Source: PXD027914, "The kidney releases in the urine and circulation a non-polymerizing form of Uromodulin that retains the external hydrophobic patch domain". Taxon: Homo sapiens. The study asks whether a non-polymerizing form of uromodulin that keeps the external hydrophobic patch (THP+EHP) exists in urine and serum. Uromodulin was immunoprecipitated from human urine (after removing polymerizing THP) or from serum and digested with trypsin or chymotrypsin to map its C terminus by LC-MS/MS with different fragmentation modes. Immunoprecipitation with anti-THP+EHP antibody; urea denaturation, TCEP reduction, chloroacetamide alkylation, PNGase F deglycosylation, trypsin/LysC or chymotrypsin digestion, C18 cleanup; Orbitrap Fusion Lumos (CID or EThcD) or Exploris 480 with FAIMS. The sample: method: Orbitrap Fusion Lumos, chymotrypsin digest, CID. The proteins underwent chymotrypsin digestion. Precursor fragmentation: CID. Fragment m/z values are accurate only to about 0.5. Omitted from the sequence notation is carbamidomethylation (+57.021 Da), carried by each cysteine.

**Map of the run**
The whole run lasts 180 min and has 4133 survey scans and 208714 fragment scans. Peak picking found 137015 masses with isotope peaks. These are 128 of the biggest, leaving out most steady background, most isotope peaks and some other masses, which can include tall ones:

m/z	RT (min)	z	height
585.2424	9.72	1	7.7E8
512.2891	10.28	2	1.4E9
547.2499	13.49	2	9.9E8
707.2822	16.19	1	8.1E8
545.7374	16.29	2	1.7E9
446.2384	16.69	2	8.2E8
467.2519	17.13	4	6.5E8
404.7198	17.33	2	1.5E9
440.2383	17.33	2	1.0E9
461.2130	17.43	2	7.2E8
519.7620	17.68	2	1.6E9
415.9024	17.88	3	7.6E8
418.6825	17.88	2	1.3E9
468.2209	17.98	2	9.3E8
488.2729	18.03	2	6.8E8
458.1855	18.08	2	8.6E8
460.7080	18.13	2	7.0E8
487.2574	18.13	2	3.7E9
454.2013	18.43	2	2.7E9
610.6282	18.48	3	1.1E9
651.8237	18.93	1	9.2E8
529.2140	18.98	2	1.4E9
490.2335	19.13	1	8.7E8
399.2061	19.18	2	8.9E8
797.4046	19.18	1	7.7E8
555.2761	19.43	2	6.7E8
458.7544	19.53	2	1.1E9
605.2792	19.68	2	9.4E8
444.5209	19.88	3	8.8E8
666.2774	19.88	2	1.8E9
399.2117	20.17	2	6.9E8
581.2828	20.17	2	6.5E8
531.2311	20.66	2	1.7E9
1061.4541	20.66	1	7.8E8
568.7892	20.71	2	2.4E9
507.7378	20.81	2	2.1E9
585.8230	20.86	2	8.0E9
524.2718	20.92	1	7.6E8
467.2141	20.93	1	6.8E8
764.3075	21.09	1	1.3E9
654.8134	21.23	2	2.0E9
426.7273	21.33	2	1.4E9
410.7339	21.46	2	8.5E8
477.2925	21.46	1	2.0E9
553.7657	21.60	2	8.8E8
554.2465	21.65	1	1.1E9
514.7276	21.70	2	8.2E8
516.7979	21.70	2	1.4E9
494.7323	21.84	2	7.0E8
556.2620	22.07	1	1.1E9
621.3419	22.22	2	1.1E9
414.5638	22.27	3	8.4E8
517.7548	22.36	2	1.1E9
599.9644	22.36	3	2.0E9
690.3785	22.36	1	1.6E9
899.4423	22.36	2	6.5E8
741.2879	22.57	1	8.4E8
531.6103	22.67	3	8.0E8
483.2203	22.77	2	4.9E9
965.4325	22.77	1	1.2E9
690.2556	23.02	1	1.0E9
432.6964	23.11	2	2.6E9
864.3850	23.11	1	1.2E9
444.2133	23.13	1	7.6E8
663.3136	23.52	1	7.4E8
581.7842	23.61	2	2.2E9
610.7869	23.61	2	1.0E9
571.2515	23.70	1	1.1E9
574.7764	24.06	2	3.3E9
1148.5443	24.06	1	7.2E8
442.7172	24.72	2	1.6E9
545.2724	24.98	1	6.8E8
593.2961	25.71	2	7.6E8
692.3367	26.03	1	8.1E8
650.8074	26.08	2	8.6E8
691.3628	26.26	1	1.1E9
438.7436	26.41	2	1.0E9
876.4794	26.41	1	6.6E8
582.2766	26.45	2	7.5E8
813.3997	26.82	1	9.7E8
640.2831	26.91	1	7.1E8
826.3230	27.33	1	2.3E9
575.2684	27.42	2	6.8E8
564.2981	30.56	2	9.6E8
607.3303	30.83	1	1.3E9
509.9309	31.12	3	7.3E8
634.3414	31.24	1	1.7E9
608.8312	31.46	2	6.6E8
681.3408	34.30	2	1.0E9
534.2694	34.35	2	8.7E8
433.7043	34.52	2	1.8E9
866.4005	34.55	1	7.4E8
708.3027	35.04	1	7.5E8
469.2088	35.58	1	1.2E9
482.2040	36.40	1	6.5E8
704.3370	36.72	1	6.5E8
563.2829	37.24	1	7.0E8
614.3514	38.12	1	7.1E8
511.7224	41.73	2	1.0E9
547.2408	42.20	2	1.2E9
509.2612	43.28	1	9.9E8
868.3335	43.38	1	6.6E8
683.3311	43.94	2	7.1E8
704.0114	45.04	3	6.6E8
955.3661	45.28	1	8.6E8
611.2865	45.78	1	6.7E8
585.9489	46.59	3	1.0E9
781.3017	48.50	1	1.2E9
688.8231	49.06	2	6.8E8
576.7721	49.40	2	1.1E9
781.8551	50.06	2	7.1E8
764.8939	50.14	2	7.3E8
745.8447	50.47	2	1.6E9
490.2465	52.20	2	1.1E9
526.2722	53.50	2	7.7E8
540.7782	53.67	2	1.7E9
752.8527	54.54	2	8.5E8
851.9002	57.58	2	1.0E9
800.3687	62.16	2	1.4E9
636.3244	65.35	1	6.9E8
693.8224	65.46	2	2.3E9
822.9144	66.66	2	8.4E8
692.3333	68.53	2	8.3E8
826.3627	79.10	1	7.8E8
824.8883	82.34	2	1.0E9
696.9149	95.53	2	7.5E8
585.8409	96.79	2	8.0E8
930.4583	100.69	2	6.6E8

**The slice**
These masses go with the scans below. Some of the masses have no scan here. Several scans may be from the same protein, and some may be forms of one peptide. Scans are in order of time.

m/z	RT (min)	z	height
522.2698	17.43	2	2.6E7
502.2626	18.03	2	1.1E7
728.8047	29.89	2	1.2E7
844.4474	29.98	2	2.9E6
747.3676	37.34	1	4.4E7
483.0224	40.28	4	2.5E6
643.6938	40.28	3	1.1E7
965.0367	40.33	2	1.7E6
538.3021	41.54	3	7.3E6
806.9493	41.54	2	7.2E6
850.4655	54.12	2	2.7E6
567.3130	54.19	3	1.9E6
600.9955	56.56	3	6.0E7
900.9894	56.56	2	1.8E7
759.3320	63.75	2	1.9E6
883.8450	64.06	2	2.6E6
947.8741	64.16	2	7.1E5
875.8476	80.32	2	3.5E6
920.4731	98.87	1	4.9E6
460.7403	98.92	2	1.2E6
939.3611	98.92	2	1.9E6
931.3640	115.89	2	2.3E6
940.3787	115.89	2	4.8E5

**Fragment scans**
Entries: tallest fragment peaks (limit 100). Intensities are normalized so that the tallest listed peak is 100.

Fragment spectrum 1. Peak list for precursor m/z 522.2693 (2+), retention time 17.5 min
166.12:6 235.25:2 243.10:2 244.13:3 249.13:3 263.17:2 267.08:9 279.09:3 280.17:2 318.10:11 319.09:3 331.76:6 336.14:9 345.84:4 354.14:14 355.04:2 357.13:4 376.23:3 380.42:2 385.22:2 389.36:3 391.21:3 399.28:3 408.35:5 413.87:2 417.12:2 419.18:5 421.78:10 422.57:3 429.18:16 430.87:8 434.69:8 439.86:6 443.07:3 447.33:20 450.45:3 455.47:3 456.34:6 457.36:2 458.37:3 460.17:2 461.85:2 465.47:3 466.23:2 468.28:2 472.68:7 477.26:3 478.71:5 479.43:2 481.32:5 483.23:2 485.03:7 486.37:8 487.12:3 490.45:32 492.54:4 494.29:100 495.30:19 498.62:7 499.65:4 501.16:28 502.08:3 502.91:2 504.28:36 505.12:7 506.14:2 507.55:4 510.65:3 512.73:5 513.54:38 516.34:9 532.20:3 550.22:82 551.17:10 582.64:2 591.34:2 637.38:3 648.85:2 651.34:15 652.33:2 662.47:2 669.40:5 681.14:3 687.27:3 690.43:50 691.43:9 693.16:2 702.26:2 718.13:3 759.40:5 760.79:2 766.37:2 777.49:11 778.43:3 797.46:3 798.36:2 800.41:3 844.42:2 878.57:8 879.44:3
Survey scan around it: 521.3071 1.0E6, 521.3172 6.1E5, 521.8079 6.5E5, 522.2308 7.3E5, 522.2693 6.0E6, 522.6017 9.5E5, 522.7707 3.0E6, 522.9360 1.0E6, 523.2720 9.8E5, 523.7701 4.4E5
Explained peaks: [(166.12, "y1"), (244.13, "b2"), (249.13, "y2-H2O"), (267.08, "y2"), (336.14, "y3-H2O"), (354.14, "y3"), (355.04, "y3+i"), (477.26, "b4-NH3"), (494.29, "b4"), (495.30, "b4+i"), (513.54, "precursor-H2O²⁺"), (532.20, "y5-H2O"), (550.22, "y5"), (551.17, "y5+i"), (591.34, "b5"), (669.40, "y6-H2O"), (687.27, "y6"), (690.43, "b6"), (691.43, "b6+i"), (759.40, "b7-H2O"), (777.49, "b7"), (778.43, "b7+i"), (800.41, "y7"), (878.57, "b8"), (879.44, "b8+i")]
Candidates:
* SRIHPVSTM[+15.9949]	very high
Protein: L-lactate dehydrogenase B chain (LDHB, P07195)

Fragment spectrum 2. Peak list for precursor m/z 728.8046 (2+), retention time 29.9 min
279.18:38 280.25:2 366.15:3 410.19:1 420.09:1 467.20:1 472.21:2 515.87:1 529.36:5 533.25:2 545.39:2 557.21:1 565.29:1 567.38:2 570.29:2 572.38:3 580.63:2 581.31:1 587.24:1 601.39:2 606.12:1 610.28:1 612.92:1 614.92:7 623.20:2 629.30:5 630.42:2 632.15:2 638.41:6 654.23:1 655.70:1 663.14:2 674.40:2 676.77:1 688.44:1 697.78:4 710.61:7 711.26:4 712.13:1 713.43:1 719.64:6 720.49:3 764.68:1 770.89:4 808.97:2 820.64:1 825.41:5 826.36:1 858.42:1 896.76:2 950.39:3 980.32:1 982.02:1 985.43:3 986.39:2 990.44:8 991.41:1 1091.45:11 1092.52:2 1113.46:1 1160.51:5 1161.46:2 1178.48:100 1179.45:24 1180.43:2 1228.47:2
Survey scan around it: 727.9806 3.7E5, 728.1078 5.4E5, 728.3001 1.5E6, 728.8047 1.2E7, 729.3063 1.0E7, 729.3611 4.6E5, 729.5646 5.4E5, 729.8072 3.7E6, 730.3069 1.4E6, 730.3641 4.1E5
Explained peaks: [(279.18, "y2"), (366.15, "y3"), (472.21, "b4"), (614.92, "y10²⁺"), (825.41, "y7"), (826.36, "y7+i"), (985.43, "y8"), (986.39, "y8+i"), (990.44, "b8"), (991.41, "b8+i"), (1091.45, "b9"), (1092.52, "b9+i"), (1160.51, "b10-H2O"), (1178.48, "b10"), (1179.45, "b10+i")]
Candidates:
* DIDQCSDRTSPY	very high
Protein: 3-mercaptopyruvate sulfurtransferase (MPST, P25325)

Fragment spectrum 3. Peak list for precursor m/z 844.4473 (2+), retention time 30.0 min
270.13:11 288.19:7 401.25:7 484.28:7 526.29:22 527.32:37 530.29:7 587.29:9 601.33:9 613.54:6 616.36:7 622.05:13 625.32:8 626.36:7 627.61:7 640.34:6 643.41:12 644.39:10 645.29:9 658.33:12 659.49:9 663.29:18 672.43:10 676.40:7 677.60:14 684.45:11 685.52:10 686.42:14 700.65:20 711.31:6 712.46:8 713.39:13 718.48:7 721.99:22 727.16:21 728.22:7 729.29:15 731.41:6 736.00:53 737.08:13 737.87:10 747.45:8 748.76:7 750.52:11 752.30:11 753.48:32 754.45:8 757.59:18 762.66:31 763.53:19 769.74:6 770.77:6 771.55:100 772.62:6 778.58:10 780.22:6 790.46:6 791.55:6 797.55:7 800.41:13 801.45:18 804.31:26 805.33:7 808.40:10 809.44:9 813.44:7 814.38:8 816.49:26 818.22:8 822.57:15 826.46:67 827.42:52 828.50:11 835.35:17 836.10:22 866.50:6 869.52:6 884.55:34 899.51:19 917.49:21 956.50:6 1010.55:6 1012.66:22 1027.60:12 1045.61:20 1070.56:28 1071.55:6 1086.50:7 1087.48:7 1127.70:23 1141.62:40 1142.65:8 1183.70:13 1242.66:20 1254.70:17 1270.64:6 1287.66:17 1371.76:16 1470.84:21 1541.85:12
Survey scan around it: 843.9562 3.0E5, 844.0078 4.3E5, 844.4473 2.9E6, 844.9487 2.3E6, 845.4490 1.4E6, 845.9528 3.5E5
Explained peaks: [(270.13, "b3-H2O"), (288.19, "b3"), (401.25, "b4"), (587.29, "y10²⁺"), (622.05, "b11²⁺"), (625.32, "b6-H2O"), (643.41, "b6"), (658.33, "y6-H2O"), (676.40, "y6"), (686.42, "b12²⁺"), (736.00, "b13²⁺"), (750.52, "y13²⁺"), (753.48, "b7-H2O"), (771.55, "b7 or b14²⁺"), (804.31, "y7"), (805.33, "y7+i"), (835.35, "precursor-H2O²⁺"), (866.50, "b8-H2O"), (884.55, "b8"), (899.51, "y8-H2O"), (917.49, "y8"), (1012.66, "b9"), (1027.60, "y9-H2O"), (1045.61, "y9"), (1127.70, "b10"), (1242.66, "b11"), (1270.64, "y11-NH3"), (1287.66, "y11"), (1371.76, "b12"), (1470.84, "b13"), (1541.85, "b14")]
Candidates:
* TSVINQKLKDDEVAQ	very high
Protein: L-lactate dehydrogenase B chain (LDHB, P07195)

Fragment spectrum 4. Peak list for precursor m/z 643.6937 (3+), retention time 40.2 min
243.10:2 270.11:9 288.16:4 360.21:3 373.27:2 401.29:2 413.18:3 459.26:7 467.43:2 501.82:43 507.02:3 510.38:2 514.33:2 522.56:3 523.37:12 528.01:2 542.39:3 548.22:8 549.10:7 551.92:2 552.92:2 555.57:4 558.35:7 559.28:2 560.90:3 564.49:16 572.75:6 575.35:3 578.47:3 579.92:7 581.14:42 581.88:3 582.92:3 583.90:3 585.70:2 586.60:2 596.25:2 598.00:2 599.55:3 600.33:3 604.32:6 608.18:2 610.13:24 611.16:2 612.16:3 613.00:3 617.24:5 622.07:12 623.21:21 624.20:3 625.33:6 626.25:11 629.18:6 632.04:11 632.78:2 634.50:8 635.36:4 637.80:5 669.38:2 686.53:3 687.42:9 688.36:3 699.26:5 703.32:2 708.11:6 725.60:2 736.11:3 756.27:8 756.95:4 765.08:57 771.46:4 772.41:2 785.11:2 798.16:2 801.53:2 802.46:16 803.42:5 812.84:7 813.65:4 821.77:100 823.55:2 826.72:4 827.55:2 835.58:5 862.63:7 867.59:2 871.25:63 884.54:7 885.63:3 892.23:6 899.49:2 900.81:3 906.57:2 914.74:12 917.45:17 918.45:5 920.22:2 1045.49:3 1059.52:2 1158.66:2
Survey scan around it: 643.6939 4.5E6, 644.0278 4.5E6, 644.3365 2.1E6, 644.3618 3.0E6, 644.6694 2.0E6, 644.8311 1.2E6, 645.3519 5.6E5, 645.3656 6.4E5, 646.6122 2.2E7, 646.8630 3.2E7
Relative to scan 3, this peptide measures about 241.18 Da heavier. The peaks in common include that scan's b3, b4, b8 and b11²⁺. Moved by the same mass, divided by the ion's charge: scan 3's y6 to 917.45 (y8 here), y7 to 1045.49 (y9 here), y8 to 1158.66 (y10 here), y13²⁺ to 871.25 (y15²⁺ here).
Explained peaks: [(270.11, "b3-H2O"), (288.16, "b3"), (401.29, "b4"), (523.37, "y9²⁺"), (548.22, "y14³⁺"), (558.35, "y5"), (559.28, "y5+i"), (564.49, "b10²⁺"), (579.92, "y10²⁺"), (581.14, "y15³⁺"), (610.13, "y16³⁺"), (622.07, "b11²⁺"), (625.33, "b6-H2O"), (626.25, "b6-NH3"), (687.42, "y6"), (688.36, "y6+i"), (765.08, "y13²⁺"), (802.46, "y7"), (803.42, "y7+i"), (821.77, "y14²⁺"), (871.25, "y15²⁺"), (884.54, "b8"), (885.63, "b8+i"), (914.74, "y16²⁺"), (917.45, "y8"), (918.45, "y8+i"), (1045.49, "y9"), (1158.66, "y10")]
Candidates:
* TSVINQKLKDDEVAQLK	very high
Protein: L-lactate dehydrogenase B chain (LDHB, P07195)

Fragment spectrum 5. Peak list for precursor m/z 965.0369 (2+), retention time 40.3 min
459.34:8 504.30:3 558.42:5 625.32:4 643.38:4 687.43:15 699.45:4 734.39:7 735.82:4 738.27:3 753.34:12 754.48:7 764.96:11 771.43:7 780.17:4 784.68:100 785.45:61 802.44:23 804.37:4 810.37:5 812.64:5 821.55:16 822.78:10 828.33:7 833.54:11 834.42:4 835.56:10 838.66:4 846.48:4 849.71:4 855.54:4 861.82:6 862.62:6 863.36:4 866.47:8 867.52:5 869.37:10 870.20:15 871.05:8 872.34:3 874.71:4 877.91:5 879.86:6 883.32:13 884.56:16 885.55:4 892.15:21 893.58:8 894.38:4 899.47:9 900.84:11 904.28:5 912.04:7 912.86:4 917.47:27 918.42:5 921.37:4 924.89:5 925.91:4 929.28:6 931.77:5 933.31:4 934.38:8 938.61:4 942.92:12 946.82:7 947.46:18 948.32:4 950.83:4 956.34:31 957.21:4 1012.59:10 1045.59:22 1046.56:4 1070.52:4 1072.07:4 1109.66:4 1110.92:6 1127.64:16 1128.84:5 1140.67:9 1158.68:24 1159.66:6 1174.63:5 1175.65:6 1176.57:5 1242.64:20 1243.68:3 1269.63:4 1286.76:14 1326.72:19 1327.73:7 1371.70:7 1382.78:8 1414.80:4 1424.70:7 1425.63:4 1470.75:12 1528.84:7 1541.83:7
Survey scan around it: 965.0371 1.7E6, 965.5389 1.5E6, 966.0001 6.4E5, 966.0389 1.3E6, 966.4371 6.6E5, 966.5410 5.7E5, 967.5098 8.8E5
The same neutral mass as scan 4, in a different charge state and at about the same time. Recurring here: scan 4's y5, y6, y7, y8, y9, y10, y13²⁺ and y14²⁺.
Explained peaks: [(459.34, "y4"), (558.42, "y5"), (625.32, "b6-H2O"), (643.38, "b6"), (687.43, "y6"), (753.34, "b7-H2O"), (764.96, "y13²⁺"), (771.43, "b7"), (802.44, "y7"), (821.55, "y14²⁺"), (835.56, "b15²⁺"), (866.47, "b8-H2O"), (884.56, "b8"), (885.55, "b8+i"), (892.15, "b16²⁺"), (899.47, "y8-H2O"), (917.47, "y8"), (918.42, "y8+i"), (956.34, "precursor-H2O²⁺"), (1012.59, "b9"), (1045.59, "y9"), (1046.56, "y9+i"), (1109.66, "b10-H2O"), (1127.64, "b10"), (1140.67, "y10-H2O"), (1158.68, "y10"), (1159.66, "y10+i"), (1242.64, "b11"), (1243.68, "b11+i"), (1286.76, "y11"), (1371.70, "b12"), (1414.80, "y12"), (1470.75, "b13"), (1528.84, "y13"), (1541.83, "b14")]
Candidates:
* TSVINQKLKDDEVAQLK	very high
Protein: L-lactate dehydrogenase B chain (LDHB, P07195)

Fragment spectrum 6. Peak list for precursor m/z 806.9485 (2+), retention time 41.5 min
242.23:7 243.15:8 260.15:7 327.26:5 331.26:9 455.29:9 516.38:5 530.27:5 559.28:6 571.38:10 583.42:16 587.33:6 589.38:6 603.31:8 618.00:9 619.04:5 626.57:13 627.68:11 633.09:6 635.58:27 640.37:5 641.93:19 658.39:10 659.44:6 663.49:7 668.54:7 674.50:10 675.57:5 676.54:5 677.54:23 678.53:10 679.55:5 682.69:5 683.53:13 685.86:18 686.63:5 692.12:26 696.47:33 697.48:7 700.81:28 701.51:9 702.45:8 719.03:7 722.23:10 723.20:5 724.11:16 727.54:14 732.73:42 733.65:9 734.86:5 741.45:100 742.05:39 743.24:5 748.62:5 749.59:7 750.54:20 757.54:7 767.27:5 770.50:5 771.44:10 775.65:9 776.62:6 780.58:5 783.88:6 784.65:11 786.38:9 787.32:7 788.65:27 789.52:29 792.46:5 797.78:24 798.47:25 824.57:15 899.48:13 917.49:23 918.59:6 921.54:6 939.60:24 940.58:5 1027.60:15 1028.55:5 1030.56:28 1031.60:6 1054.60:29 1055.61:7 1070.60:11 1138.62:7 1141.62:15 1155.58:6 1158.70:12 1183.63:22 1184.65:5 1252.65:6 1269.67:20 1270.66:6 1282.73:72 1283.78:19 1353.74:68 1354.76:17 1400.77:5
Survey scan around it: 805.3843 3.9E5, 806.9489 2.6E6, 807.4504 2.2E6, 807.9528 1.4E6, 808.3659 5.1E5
Against scan 5, this peptide measures about 316.18 Da lighter. Shifted by that mass, divided by the ion's charge: scan 5's b6 to 327.26 (b3 here), b7 to 455.29 (b4 here), b9 to 696.47 (b6 here), b15²⁺ to 677.54 (b12²⁺ here).
Explained peaks: [(242.23, "y2-H2O"), (243.15, "y2-NH3"), (260.15, "y2"), (327.26, "b3"), (331.26, "y3"), (455.29, "b4"), (559.28, "y5"), (583.42, "b5"), (641.93, "b11²⁺"), (668.54, "a6"), (674.50, "y6"), (675.57, "y6+i"), (677.54, "b12²⁺"), (696.47, "b6"), (697.48, "b6+i"), (700.81, "y12²⁺"), (741.45, "b13²⁺"), (757.54, "y13²⁺"), (789.52, "y7"), (824.57, "b7"), (899.48, "y8-H2O"), (917.49, "y8"), (918.59, "y8+i"), (921.54, "b8-H2O"), (939.60, "b8"), (940.58, "b8+i"), (1030.56, "y9"), (1031.60, "y9+i"), (1054.60, "b9"), (1055.61, "b9+i"), (1141.62, "y10-NH3"), (1158.70, "y10"), (1183.63, "b10"), (1184.65, "b10+i"), (1269.67, "y11-NH3"), (1270.66, "y11-NH3+i"), (1282.73, "b11"), (1283.78, "b11+i"), (1353.74, "b12"), (1354.76, "b12+i"), (1400.77, "y12")]
Candidates:
* VINQKLKDDEVAQL	very high
Protein: L-lactate dehydrogenase B chain (LDHB, P07195)

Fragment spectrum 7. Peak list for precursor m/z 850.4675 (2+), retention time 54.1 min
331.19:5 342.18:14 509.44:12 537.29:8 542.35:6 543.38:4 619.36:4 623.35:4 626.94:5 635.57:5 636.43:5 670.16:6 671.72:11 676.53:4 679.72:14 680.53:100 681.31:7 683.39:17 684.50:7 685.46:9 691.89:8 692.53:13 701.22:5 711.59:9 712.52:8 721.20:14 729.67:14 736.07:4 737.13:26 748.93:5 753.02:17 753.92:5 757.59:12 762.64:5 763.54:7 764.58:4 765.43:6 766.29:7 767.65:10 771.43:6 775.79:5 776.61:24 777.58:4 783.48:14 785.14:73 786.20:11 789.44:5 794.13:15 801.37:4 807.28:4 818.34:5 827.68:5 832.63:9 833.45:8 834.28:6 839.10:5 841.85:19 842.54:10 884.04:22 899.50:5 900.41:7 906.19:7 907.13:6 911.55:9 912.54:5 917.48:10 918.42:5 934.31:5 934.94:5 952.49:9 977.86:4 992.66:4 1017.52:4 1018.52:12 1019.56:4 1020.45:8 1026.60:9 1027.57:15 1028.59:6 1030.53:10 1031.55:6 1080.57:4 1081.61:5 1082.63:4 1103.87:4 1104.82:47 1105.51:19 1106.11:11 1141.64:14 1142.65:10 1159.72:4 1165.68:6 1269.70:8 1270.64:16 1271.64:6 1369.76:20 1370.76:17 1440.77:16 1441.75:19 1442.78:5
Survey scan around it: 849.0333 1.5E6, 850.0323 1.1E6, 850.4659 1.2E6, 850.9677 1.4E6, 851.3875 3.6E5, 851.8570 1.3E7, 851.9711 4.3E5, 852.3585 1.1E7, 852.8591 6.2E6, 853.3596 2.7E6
Against scan 6, this peptide measures about 87.04 Da heavier. The peaks in common include scan 6's y3, y7, y8, y9 and y13²⁺. Moved by the same mass: that scan's b6 to 783.48 (b7 here), b7 to 911.55 (b8 here), b8 to 1026.60 (b9 here), b9 to 1141.64 (b10 here), b10 to 1270.64 (b11 here).
Explained peaks: [(331.19, "y3"), (685.46, "b12²⁺"), (757.59, "y13²⁺"), (765.43, "b7-H2O"), (771.43, "y7-H2O"), (783.48, "b7"), (785.14, "b14²⁺"), (789.44, "y7"), (899.50, "y8-H2O"), (900.41, "y8-NH3"), (911.55, "b8"), (912.54, "b8+i"), (917.48, "y8"), (918.42, "y8+i"), (1026.60, "b9"), (1030.53, "y9"), (1031.55, "y9+i"), (1141.64, "b10"), (1142.65, "b10+i"), (1269.70, "y11-NH3"), (1270.64, "b11"), (1271.64, "b11+i"), (1369.76, "b12"), (1370.76, "b12+i"), (1440.77, "b13")]
Candidates:
* SVINQKLKDDEVAQL	very high
Protein: L-lactate dehydrogenase B chain (LDHB, P07195)

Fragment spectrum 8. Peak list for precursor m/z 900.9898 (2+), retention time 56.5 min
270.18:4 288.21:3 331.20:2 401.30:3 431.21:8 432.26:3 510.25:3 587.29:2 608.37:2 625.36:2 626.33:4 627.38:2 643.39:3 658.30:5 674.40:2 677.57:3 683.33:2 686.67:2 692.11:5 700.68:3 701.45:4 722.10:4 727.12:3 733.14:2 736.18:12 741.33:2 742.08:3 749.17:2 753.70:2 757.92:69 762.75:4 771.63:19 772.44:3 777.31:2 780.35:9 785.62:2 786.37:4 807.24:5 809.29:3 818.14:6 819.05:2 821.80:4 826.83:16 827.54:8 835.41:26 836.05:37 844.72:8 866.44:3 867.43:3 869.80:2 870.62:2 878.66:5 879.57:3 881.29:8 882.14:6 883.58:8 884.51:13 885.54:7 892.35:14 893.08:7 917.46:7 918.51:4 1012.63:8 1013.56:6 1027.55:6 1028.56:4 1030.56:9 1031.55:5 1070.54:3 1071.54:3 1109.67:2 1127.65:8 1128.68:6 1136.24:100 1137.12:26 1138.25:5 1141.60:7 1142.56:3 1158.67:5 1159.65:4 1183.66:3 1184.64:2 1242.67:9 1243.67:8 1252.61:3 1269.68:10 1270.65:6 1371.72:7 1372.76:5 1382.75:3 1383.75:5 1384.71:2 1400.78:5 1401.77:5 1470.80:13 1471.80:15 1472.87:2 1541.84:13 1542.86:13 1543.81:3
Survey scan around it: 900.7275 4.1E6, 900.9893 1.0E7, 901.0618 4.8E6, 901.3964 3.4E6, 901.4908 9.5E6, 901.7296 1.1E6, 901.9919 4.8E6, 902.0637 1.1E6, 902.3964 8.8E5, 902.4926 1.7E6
Compared with scan 7, the neutral mass is about 101.04 Da heavier. Shared peaks include scan 7's y3, y8 and y9. Shifted by that mass: scan 7's b7 to 884.51 (b8 here), b9 to 1127.65 (b10 here), b10 to 1242.67 (b11 here), b11 to 1371.72 (b12 here), b12 to 1470.80 (b13 here).
Explained peaks: [(270.18, "b3-H2O"), (288.21, "b3"), (331.20, "y3"), (401.30, "b4"), (625.36, "b6-H2O"), (626.33, "b6-NH3"), (627.38, "b6-NH3+i"), (643.39, "b6"), (674.40, "y6"), (736.18, "b13²⁺"), (771.63, "b14²⁺ or b7"), (835.41, "b15²⁺"), (866.44, "b8-H2O"), (867.43, "b8-NH3"), (884.51, "b8"), (885.54, "b8+i"), (917.46, "y8"), (918.51, "y8+i"), (1030.56, "y9"), (1031.55, "y9+i"), (1109.67, "b10-H2O"), (1127.65, "b10"), (1128.68, "b10+i"), (1141.60, "y10-NH3"), (1142.56, "y10-NH3+i"), (1158.67, "y10"), (1159.65, "y10+i"), (1242.67, "b11"), (1243.67, "b11+i"), (1269.68, "y11-NH3"), (1270.65, "y11-NH3+i"), (1371.72, "b12"), (1372.76, "b12+i"), (1382.75, "y12-H2O"), (1383.75, "y12-NH3"), (1384.71, "y12-NH3+i"), (1400.78, "y12"), (1401.77, "y12+i"), (1470.80, "b13"), (1471.80, "b13+i"), (1541.84, "b14"), (1542.86, "b14+i")]
Candidates:
* TSVINQKLKDDEVAQL	very high
Protein: L-lactate dehydrogenase B chain (LDHB, P07195)

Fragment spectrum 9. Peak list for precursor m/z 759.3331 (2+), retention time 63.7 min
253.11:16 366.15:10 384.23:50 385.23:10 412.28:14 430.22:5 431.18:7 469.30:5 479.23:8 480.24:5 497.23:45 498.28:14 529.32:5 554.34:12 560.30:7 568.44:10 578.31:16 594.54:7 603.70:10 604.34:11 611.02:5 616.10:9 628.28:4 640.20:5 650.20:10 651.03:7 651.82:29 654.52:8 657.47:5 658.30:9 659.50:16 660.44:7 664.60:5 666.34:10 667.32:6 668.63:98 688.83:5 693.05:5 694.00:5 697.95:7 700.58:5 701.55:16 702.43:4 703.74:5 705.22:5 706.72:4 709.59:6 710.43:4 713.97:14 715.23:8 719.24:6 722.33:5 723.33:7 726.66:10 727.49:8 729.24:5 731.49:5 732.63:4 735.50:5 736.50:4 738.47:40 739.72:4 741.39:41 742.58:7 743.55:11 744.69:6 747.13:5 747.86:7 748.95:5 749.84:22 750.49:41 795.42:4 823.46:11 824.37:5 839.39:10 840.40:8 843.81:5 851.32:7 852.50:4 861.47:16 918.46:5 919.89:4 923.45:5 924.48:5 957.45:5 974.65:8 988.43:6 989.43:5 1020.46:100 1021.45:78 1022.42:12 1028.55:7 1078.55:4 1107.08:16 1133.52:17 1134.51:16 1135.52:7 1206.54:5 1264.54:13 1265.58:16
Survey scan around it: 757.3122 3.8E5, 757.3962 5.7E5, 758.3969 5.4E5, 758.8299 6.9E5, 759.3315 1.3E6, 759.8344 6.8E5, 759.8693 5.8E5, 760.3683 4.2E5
Explained peaks: [(253.11, "b2"), (366.15, "b3-H2O"), (384.23, "b3"), (385.23, "b3+i"), (469.30, "a4"), (479.23, "b4-H2O"), (497.23, "b4"), (498.28, "b4+i"), (529.32, "y4"), (568.44, "b10²⁺"), (666.34, "y5"), (668.63, "b12²⁺"), (701.55, "y12²⁺"), (722.33, "b7"), (749.84, "precursor-H2O²⁺"), (795.42, "y6"), (851.32, "b8"), (852.50, "b8+i"), (923.45, "y8"), (988.43, "b9"), (989.43, "b9+i"), (1020.46, "y9"), (1021.45, "y9+i"), (1133.52, "y10"), (1135.52, "b10"), (1206.54, "b11"), (1264.54, "y11")]
Candidates:
* DHMLPGAEHFAEY selected as M+1	very high
Protein: 3-mercaptopyruvate sulfurtransferase (MPST, P25325)

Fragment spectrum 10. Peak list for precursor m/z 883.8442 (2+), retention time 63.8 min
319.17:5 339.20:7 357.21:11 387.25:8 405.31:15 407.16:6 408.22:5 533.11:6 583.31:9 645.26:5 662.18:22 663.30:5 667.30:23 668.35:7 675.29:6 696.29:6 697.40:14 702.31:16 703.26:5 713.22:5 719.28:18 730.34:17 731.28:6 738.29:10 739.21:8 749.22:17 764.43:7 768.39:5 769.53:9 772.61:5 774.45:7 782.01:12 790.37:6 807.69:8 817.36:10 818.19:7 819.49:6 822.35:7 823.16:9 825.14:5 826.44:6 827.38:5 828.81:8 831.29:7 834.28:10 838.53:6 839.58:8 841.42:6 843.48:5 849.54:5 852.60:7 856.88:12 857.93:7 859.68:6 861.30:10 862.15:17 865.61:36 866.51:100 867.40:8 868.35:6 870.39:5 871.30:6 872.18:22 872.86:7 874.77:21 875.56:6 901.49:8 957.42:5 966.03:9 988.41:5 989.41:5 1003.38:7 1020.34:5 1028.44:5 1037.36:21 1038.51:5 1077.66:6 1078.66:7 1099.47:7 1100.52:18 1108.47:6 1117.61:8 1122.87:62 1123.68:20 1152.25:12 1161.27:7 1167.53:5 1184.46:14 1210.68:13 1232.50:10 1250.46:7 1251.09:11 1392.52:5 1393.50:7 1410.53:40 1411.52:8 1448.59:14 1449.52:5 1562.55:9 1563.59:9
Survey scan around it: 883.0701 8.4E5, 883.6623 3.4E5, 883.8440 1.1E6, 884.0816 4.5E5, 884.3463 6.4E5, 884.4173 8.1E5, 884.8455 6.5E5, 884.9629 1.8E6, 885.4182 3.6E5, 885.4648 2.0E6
Explained peaks: [(319.17, "y2"), (339.20, "b3-H2O"), (357.21, "b3"), (583.31, "b5"), (702.31, "a6"), (713.22, "b6-NH3"), (730.34, "b6"), (731.28, "b6+i"), (764.43, "y6"), (861.30, "y7-H2O"), (870.39, "b8-H2O"), (871.30, "b8-NH3"), (874.77, "precursor-H2O²⁺"), (1003.38, "b9"), (1020.34, "y9-NH3"), (1037.36, "y9"), (1038.51, "y9+i"), (1099.47, "b10-H2O"), (1100.52, "b10-NH3"), (1117.61, "b10"), (1184.46, "y10"), (1232.50, "b11"), (1392.52, "y12-H2O"), (1393.50, "y12-NH3"), (1410.53, "y12"), (1411.52, "y12+i"), (1448.59, "b13"), (1449.52, "b13+i"), (1562.55, "b14"), (1563.59, "b14+i")]
Candidates:
* ELNPEM[+15.9949]GTDNDSENW	very high
Protein: L-lactate dehydrogenase B chain (LDHB, P07195)

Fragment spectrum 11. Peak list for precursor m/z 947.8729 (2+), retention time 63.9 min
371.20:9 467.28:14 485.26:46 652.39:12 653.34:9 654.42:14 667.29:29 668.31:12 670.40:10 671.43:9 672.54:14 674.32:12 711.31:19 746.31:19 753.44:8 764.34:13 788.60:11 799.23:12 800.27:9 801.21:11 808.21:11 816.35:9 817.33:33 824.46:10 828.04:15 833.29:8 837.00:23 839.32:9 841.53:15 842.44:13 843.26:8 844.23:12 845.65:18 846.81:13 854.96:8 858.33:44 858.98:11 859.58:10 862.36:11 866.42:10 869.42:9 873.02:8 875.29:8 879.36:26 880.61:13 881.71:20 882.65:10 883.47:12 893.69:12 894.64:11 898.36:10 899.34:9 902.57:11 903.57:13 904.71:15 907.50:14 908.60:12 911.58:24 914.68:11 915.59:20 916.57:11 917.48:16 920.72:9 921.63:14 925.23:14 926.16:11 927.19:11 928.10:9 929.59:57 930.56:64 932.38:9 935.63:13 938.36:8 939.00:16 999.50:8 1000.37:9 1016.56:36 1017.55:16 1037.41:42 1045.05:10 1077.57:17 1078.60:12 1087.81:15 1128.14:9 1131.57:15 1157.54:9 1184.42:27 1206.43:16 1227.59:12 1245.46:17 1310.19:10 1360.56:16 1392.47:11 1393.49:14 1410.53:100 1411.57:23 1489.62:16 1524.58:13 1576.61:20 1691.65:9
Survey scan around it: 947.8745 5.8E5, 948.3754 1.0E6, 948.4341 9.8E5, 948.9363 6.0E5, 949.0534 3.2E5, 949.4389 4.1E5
Against scan 10, the neutral mass is about 128.06 Da heavier. Recurring here: that scan's y6, y9, y10 and y12. Moved by the same mass: that scan's b3 to 485.26 (b4 here), b5 to 711.31 (b6 here), b6 to 858.33 (b7 here), b9 to 1131.57 (b10 here), b10 to 1245.46 (b11 here).
Explained peaks: [(371.20, "b3"), (467.28, "b4-H2O"), (485.26, "b4"), (711.31, "b6"), (746.31, "y6-H2O"), (764.34, "y6"), (858.33, "b7"), (879.36, "y7"), (898.36, "b8-NH3"), (939.00, "precursor-H2O²⁺"), (1016.56, "b9"), (1017.55, "b9+i"), (1037.41, "y9"), (1131.57, "b10"), (1184.42, "y10"), (1227.59, "b11-H2O"), (1245.46, "b11"), (1360.56, "b12"), (1392.47, "y12-H2O"), (1393.49, "y12-NH3"), (1410.53, "y12"), (1411.57, "y12+i"), (1524.58, "y13"), (1576.61, "b14")]
Candidates:
* QELNPEM[+15.9949]GTDNDSENW	very high
Protein: L-lactate dehydrogenase B chain (LDHB, P07195)

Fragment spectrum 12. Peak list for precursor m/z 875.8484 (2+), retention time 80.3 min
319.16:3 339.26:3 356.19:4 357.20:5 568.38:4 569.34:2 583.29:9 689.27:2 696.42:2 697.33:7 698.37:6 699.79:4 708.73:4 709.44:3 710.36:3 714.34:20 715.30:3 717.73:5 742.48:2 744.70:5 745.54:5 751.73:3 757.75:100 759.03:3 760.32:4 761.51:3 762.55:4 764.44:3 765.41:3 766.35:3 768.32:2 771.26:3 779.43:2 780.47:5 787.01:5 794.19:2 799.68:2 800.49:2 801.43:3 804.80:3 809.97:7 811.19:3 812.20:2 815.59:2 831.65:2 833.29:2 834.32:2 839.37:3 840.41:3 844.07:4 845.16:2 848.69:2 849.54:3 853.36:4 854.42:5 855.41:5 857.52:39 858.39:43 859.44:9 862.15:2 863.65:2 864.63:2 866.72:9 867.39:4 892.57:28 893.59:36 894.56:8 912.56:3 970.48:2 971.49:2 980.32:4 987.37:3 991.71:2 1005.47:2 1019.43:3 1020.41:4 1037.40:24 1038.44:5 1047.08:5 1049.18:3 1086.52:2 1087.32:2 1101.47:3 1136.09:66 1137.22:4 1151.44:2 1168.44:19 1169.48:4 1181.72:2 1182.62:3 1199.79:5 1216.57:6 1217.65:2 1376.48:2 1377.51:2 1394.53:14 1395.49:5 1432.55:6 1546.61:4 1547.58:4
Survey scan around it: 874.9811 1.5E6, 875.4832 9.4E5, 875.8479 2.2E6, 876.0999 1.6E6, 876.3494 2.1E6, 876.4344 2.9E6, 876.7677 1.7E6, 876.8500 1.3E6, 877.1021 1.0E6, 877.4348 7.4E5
Relative to scan 10, the neutral mass is about 15.99 Da lighter. Recurring here: scan 10's b3, b5, y2, y6 and y9. Moved by the same mass: scan 10's b6 to 714.34, b9 to 987.37, b10 to 1101.47, b11 to 1216.57, b13 to 1432.55.
Explained peaks: [(319.16, "y2"), (339.26, "b3-H2O"), (357.20, "b3"), (583.29, "b5"), (697.33, "b6-NH3"), (714.34, "b6"), (715.30, "b6+i"), (764.44, "y6"), (771.26, "b7"), (854.42, "b8-H2O"), (866.72, "precursor-H2O²⁺"), (970.48, "b9-NH3"), (980.32, "y8"), (987.37, "b9"), (1019.43, "y9-H2O"), (1020.41, "y9-NH3"), (1037.40, "y9"), (1038.44, "y9+i"), (1101.47, "b10"), (1151.44, "y10-NH3"), (1168.44, "y10"), (1169.48, "y10+i"), (1216.57, "b11"), (1217.65, "b11+i"), (1376.48, "y12-H2O"), (1377.51, "y12-NH3"), (1394.53, "y12"), (1395.49, "y12+i"), (1432.55, "b13"), (1546.61, "b14"), (1547.58, "b14+i")]
Candidates:
* ELNPEMGTDNDSENW	very high
Protein: L-lactate dehydrogenase B chain (LDHB, P07195)

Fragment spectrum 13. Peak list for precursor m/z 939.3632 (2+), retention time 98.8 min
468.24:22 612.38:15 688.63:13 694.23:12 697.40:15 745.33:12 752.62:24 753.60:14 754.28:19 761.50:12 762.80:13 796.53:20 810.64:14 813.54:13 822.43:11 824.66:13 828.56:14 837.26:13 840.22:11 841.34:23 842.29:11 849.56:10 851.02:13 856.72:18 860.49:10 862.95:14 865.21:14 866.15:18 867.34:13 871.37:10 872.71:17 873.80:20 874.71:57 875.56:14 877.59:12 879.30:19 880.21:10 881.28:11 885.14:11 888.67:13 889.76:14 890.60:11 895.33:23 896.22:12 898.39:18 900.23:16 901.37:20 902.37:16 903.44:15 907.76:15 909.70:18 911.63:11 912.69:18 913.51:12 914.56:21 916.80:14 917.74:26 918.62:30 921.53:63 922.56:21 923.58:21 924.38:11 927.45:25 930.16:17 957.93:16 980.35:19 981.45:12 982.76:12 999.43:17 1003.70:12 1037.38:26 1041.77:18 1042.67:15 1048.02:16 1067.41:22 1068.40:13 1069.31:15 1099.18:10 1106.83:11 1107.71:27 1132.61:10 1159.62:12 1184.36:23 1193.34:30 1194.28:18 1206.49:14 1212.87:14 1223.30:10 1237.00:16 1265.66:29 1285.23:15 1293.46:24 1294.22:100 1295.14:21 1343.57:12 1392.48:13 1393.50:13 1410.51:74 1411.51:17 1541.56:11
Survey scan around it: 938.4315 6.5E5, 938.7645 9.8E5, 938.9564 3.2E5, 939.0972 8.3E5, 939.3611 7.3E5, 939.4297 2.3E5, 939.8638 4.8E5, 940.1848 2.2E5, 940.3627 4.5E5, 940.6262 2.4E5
Against scan 11, the neutral mass is about 17.02 Da lighter. Shared peaks include scan 11's y7, y9, y10 and y12. Shifted by that mass: that scan's b4 to 468.24, b6 to 694.23, b7 to 841.34, b9 to 999.43, b12 to 1343.57.
Explained peaks: [(468.24, "b4"), (694.23, "b6"), (841.34, "b7"), (842.29, "b7+i"), (879.30, "y7"), (880.21, "y7+i"), (898.39, "b8"), (980.35, "y8"), (999.43, "b9"), (1037.38, "y9"), (1184.36, "y10"), (1343.57, "b12"), (1392.48, "y12-H2O"), (1393.50, "y12-NH3"), (1410.51, "y12"), (1411.51, "y12+i"), (1541.56, "b14-H2O")]
Candidates:
* [-17.0265]-QELNPEM[+15.9949]GTDNDSENW	high
Protein: L-lactate dehydrogenase B chain (LDHB, P07195)

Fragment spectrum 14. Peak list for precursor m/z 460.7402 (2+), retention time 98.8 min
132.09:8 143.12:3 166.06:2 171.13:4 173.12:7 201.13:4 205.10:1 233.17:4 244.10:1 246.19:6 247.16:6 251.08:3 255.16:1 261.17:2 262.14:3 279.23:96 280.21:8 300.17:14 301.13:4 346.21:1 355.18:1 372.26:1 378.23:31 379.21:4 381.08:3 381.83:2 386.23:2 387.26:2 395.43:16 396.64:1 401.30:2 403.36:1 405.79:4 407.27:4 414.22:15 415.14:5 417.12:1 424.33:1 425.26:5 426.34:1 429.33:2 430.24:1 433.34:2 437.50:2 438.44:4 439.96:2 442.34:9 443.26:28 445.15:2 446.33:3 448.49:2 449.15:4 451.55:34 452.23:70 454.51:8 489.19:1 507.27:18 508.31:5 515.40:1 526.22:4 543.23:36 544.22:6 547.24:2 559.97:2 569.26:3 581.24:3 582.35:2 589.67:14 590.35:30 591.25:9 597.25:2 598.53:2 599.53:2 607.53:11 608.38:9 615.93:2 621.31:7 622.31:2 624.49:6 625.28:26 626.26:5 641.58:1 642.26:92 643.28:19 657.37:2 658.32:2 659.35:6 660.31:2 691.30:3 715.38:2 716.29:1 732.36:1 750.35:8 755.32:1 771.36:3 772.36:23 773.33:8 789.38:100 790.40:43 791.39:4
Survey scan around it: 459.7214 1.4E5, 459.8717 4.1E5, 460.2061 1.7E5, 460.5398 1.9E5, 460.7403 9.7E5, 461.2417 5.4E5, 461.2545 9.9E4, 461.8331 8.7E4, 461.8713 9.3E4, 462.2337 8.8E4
Explained peaks: [(132.09, "y1"), (143.12, "a2"), (171.13, "b2"), (261.17, "y2-H2O"), (279.23, "y2"), (300.17, "b3"), (378.23, "y3"), (379.21, "y3+i"), (386.23, "a4"), (414.22, "b4"), (415.14, "b4+i"), (451.55, "precursor-H2O²⁺"), (507.27, "y4"), (508.31, "y4+i"), (526.22, "b5-NH3"), (543.23, "b5"), (544.22, "b5+i"), (621.31, "y5"), (622.31, "y5+i"), (625.28, "b6-NH3"), (626.26, "b6-NH3+i"), (642.26, "b6"), (643.28, "b6+i"), (750.35, "y6"), (771.36, "b7-H2O"), (772.36, "b7-NH3"), (773.33, "b7-NH3+i"), (789.38, "b7"), (790.40, "b7+i")]
Candidates:
* GIENEVFL	very high
Protein: L-lactate dehydrogenase B chain (LDHB, P07195)

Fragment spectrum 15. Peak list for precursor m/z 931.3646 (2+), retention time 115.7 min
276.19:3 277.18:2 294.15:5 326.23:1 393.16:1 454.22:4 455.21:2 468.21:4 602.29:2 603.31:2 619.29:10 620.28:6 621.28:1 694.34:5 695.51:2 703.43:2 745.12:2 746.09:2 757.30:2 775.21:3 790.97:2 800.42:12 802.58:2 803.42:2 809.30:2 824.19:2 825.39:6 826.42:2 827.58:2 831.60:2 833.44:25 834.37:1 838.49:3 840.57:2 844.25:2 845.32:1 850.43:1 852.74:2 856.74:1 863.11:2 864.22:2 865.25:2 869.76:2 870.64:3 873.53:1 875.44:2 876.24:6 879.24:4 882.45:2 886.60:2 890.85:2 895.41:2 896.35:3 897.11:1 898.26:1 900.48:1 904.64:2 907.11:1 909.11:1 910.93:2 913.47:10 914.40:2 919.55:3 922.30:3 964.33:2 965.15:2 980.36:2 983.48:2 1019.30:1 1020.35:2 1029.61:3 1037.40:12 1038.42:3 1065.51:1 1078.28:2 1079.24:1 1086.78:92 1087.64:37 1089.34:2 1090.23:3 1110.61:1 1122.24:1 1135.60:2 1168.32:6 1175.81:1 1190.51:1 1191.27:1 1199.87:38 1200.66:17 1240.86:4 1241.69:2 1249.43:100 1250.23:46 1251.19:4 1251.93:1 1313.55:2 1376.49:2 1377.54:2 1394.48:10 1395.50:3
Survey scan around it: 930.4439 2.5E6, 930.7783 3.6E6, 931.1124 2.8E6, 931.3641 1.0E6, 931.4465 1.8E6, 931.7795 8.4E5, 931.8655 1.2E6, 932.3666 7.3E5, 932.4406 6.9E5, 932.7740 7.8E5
Against scan 13, this peptide measures about 16.00 Da lighter. Shared peaks include scan 13's b4, b6, y7, y8 and y9. Shifted by that mass: that scan's b7 to 825.39, b9 to 983.48, y12 to 1394.48.
Explained peaks: [(468.21, "b4"), (694.34, "b6"), (695.51, "b6+i"), (825.39, "b7"), (826.42, "b7+i"), (879.24, "y7"), (980.36, "y8"), (983.48, "b9"), (1020.35, "y9-NH3"), (1037.40, "y9"), (1038.42, "y9+i"), (1394.48, "y12"), (1395.50, "y12+i")]
Candidates:
* [-17.0265]-QELNPEMGTDNDSENW	high
Protein: L-lactate dehydrogenase B chain (LDHB, P07195)

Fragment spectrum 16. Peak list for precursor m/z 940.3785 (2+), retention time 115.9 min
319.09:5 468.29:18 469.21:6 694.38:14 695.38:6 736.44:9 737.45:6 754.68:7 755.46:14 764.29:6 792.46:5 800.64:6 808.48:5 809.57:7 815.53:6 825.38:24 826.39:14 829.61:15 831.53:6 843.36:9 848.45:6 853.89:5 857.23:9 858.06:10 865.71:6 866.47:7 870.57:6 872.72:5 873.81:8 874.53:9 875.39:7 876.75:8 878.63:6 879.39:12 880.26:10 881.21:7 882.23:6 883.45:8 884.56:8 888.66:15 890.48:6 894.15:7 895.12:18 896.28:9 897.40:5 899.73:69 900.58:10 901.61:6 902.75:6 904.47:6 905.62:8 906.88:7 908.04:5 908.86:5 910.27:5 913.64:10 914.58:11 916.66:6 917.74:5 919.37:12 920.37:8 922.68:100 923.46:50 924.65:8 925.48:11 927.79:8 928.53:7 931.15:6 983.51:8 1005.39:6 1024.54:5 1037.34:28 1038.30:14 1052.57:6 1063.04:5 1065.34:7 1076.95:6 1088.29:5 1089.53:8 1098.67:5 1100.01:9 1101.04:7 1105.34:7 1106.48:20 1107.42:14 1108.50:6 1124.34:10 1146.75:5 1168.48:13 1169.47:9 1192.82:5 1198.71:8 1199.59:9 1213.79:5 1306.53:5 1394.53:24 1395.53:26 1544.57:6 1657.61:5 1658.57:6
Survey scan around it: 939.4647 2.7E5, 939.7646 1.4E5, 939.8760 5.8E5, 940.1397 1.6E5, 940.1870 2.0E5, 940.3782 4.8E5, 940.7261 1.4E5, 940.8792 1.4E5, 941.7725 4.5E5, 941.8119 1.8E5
Compared with scan 11, this peptide measures about 14.99 Da lighter. Shared peaks include scan 11's y6, y7 and y9. Shifted by that mass: that scan's b7 to 843.36.
Explained peaks: [(319.09, "y2"), (468.29, "b4-H2O"), (694.38, "b6-H2O"), (764.29, "y6"), (815.53, "a7"), (825.38, "b7-H2O"), (843.36, "b7"), (879.39, "y7"), (883.45, "b8-NH3"), (983.51, "b9-H2O"), (1037.34, "y9"), (1038.30, "y9+i"), (1168.48, "y10"), (1169.47, "y10+i"), (1394.53, "y12"), (1395.53, "y12+i"), (1544.57, "b14-NH3"), (1657.61, "b15-H2O"), (1658.57, "b15-NH3")]
Candidates:
* QELN[+0.9840]PEMGTDNDSENW	low
* QELNPEMGTDNDSENW selected as M+1	very low
* Q[+0.9840]ELNPEMGTDNDSENW	very low
Deamidation and a 13C precursor both add about 1 Da.
Protein: L-lactate dehydrogenase B chain (LDHB, P07195)

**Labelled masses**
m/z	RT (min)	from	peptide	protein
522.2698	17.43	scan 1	SRIHPVSTM[+15.9949]	LDHB
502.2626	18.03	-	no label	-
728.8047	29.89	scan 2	DIDQCSDRTSPY	MPST
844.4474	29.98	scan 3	TSVINQKLKDDEVAQ	LDHB
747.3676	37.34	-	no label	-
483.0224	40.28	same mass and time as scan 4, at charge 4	TSVINQKLKDDEVAQLK	LDHB
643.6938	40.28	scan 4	TSVINQKLKDDEVAQLK	LDHB
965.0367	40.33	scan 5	TSVINQKLKDDEVAQLK	LDHB
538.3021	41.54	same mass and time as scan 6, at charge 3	VINQKLKDDEVAQL	LDHB
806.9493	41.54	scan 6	VINQKLKDDEVAQL	LDHB
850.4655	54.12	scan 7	SVINQKLKDDEVAQL	LDHB
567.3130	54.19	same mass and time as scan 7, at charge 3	SVINQKLKDDEVAQL	LDHB
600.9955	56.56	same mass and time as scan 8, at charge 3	TSVINQKLKDDEVAQL	LDHB
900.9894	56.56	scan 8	TSVINQKLKDDEVAQL	LDHB
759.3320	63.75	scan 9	DHMLPGAEHFAEY selected as M+1	MPST
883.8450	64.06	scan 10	ELNPEM[+15.9949]GTDNDSENW	LDHB
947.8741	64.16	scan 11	QELNPEM[+15.9949]GTDNDSENW	LDHB
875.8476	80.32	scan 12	ELNPEMGTDNDSENW	LDHB
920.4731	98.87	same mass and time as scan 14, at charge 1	GIENEVFL	LDHB
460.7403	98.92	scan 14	GIENEVFL	LDHB
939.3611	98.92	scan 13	[-17.0265]-QELNPEM[+15.9949]GTDNDSENW	LDHB
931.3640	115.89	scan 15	[-17.0265]-QELNPEMGTDNDSENW	LDHB
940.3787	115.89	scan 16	QELN[+0.9840]PEMGTDNDSENW (uncertain)	LDHB

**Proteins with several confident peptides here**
- Scans 1, 3, 4, 5, 6, 7, 8, 10, 11, 12, 13, 14, 15 and 16: 9 peptides of L-lactate dehydrogenase B chain (LDHB, P07195). These scans cover residues 213-228, 269-277, 283-290 and 302-318 of its 334 residues.
- Scans 2 and 9: 2 peptides of 3-mercaptopyruvate sulfurtransferase (MPST, P25325). These scans cover residues 61-85 of its 297 residues.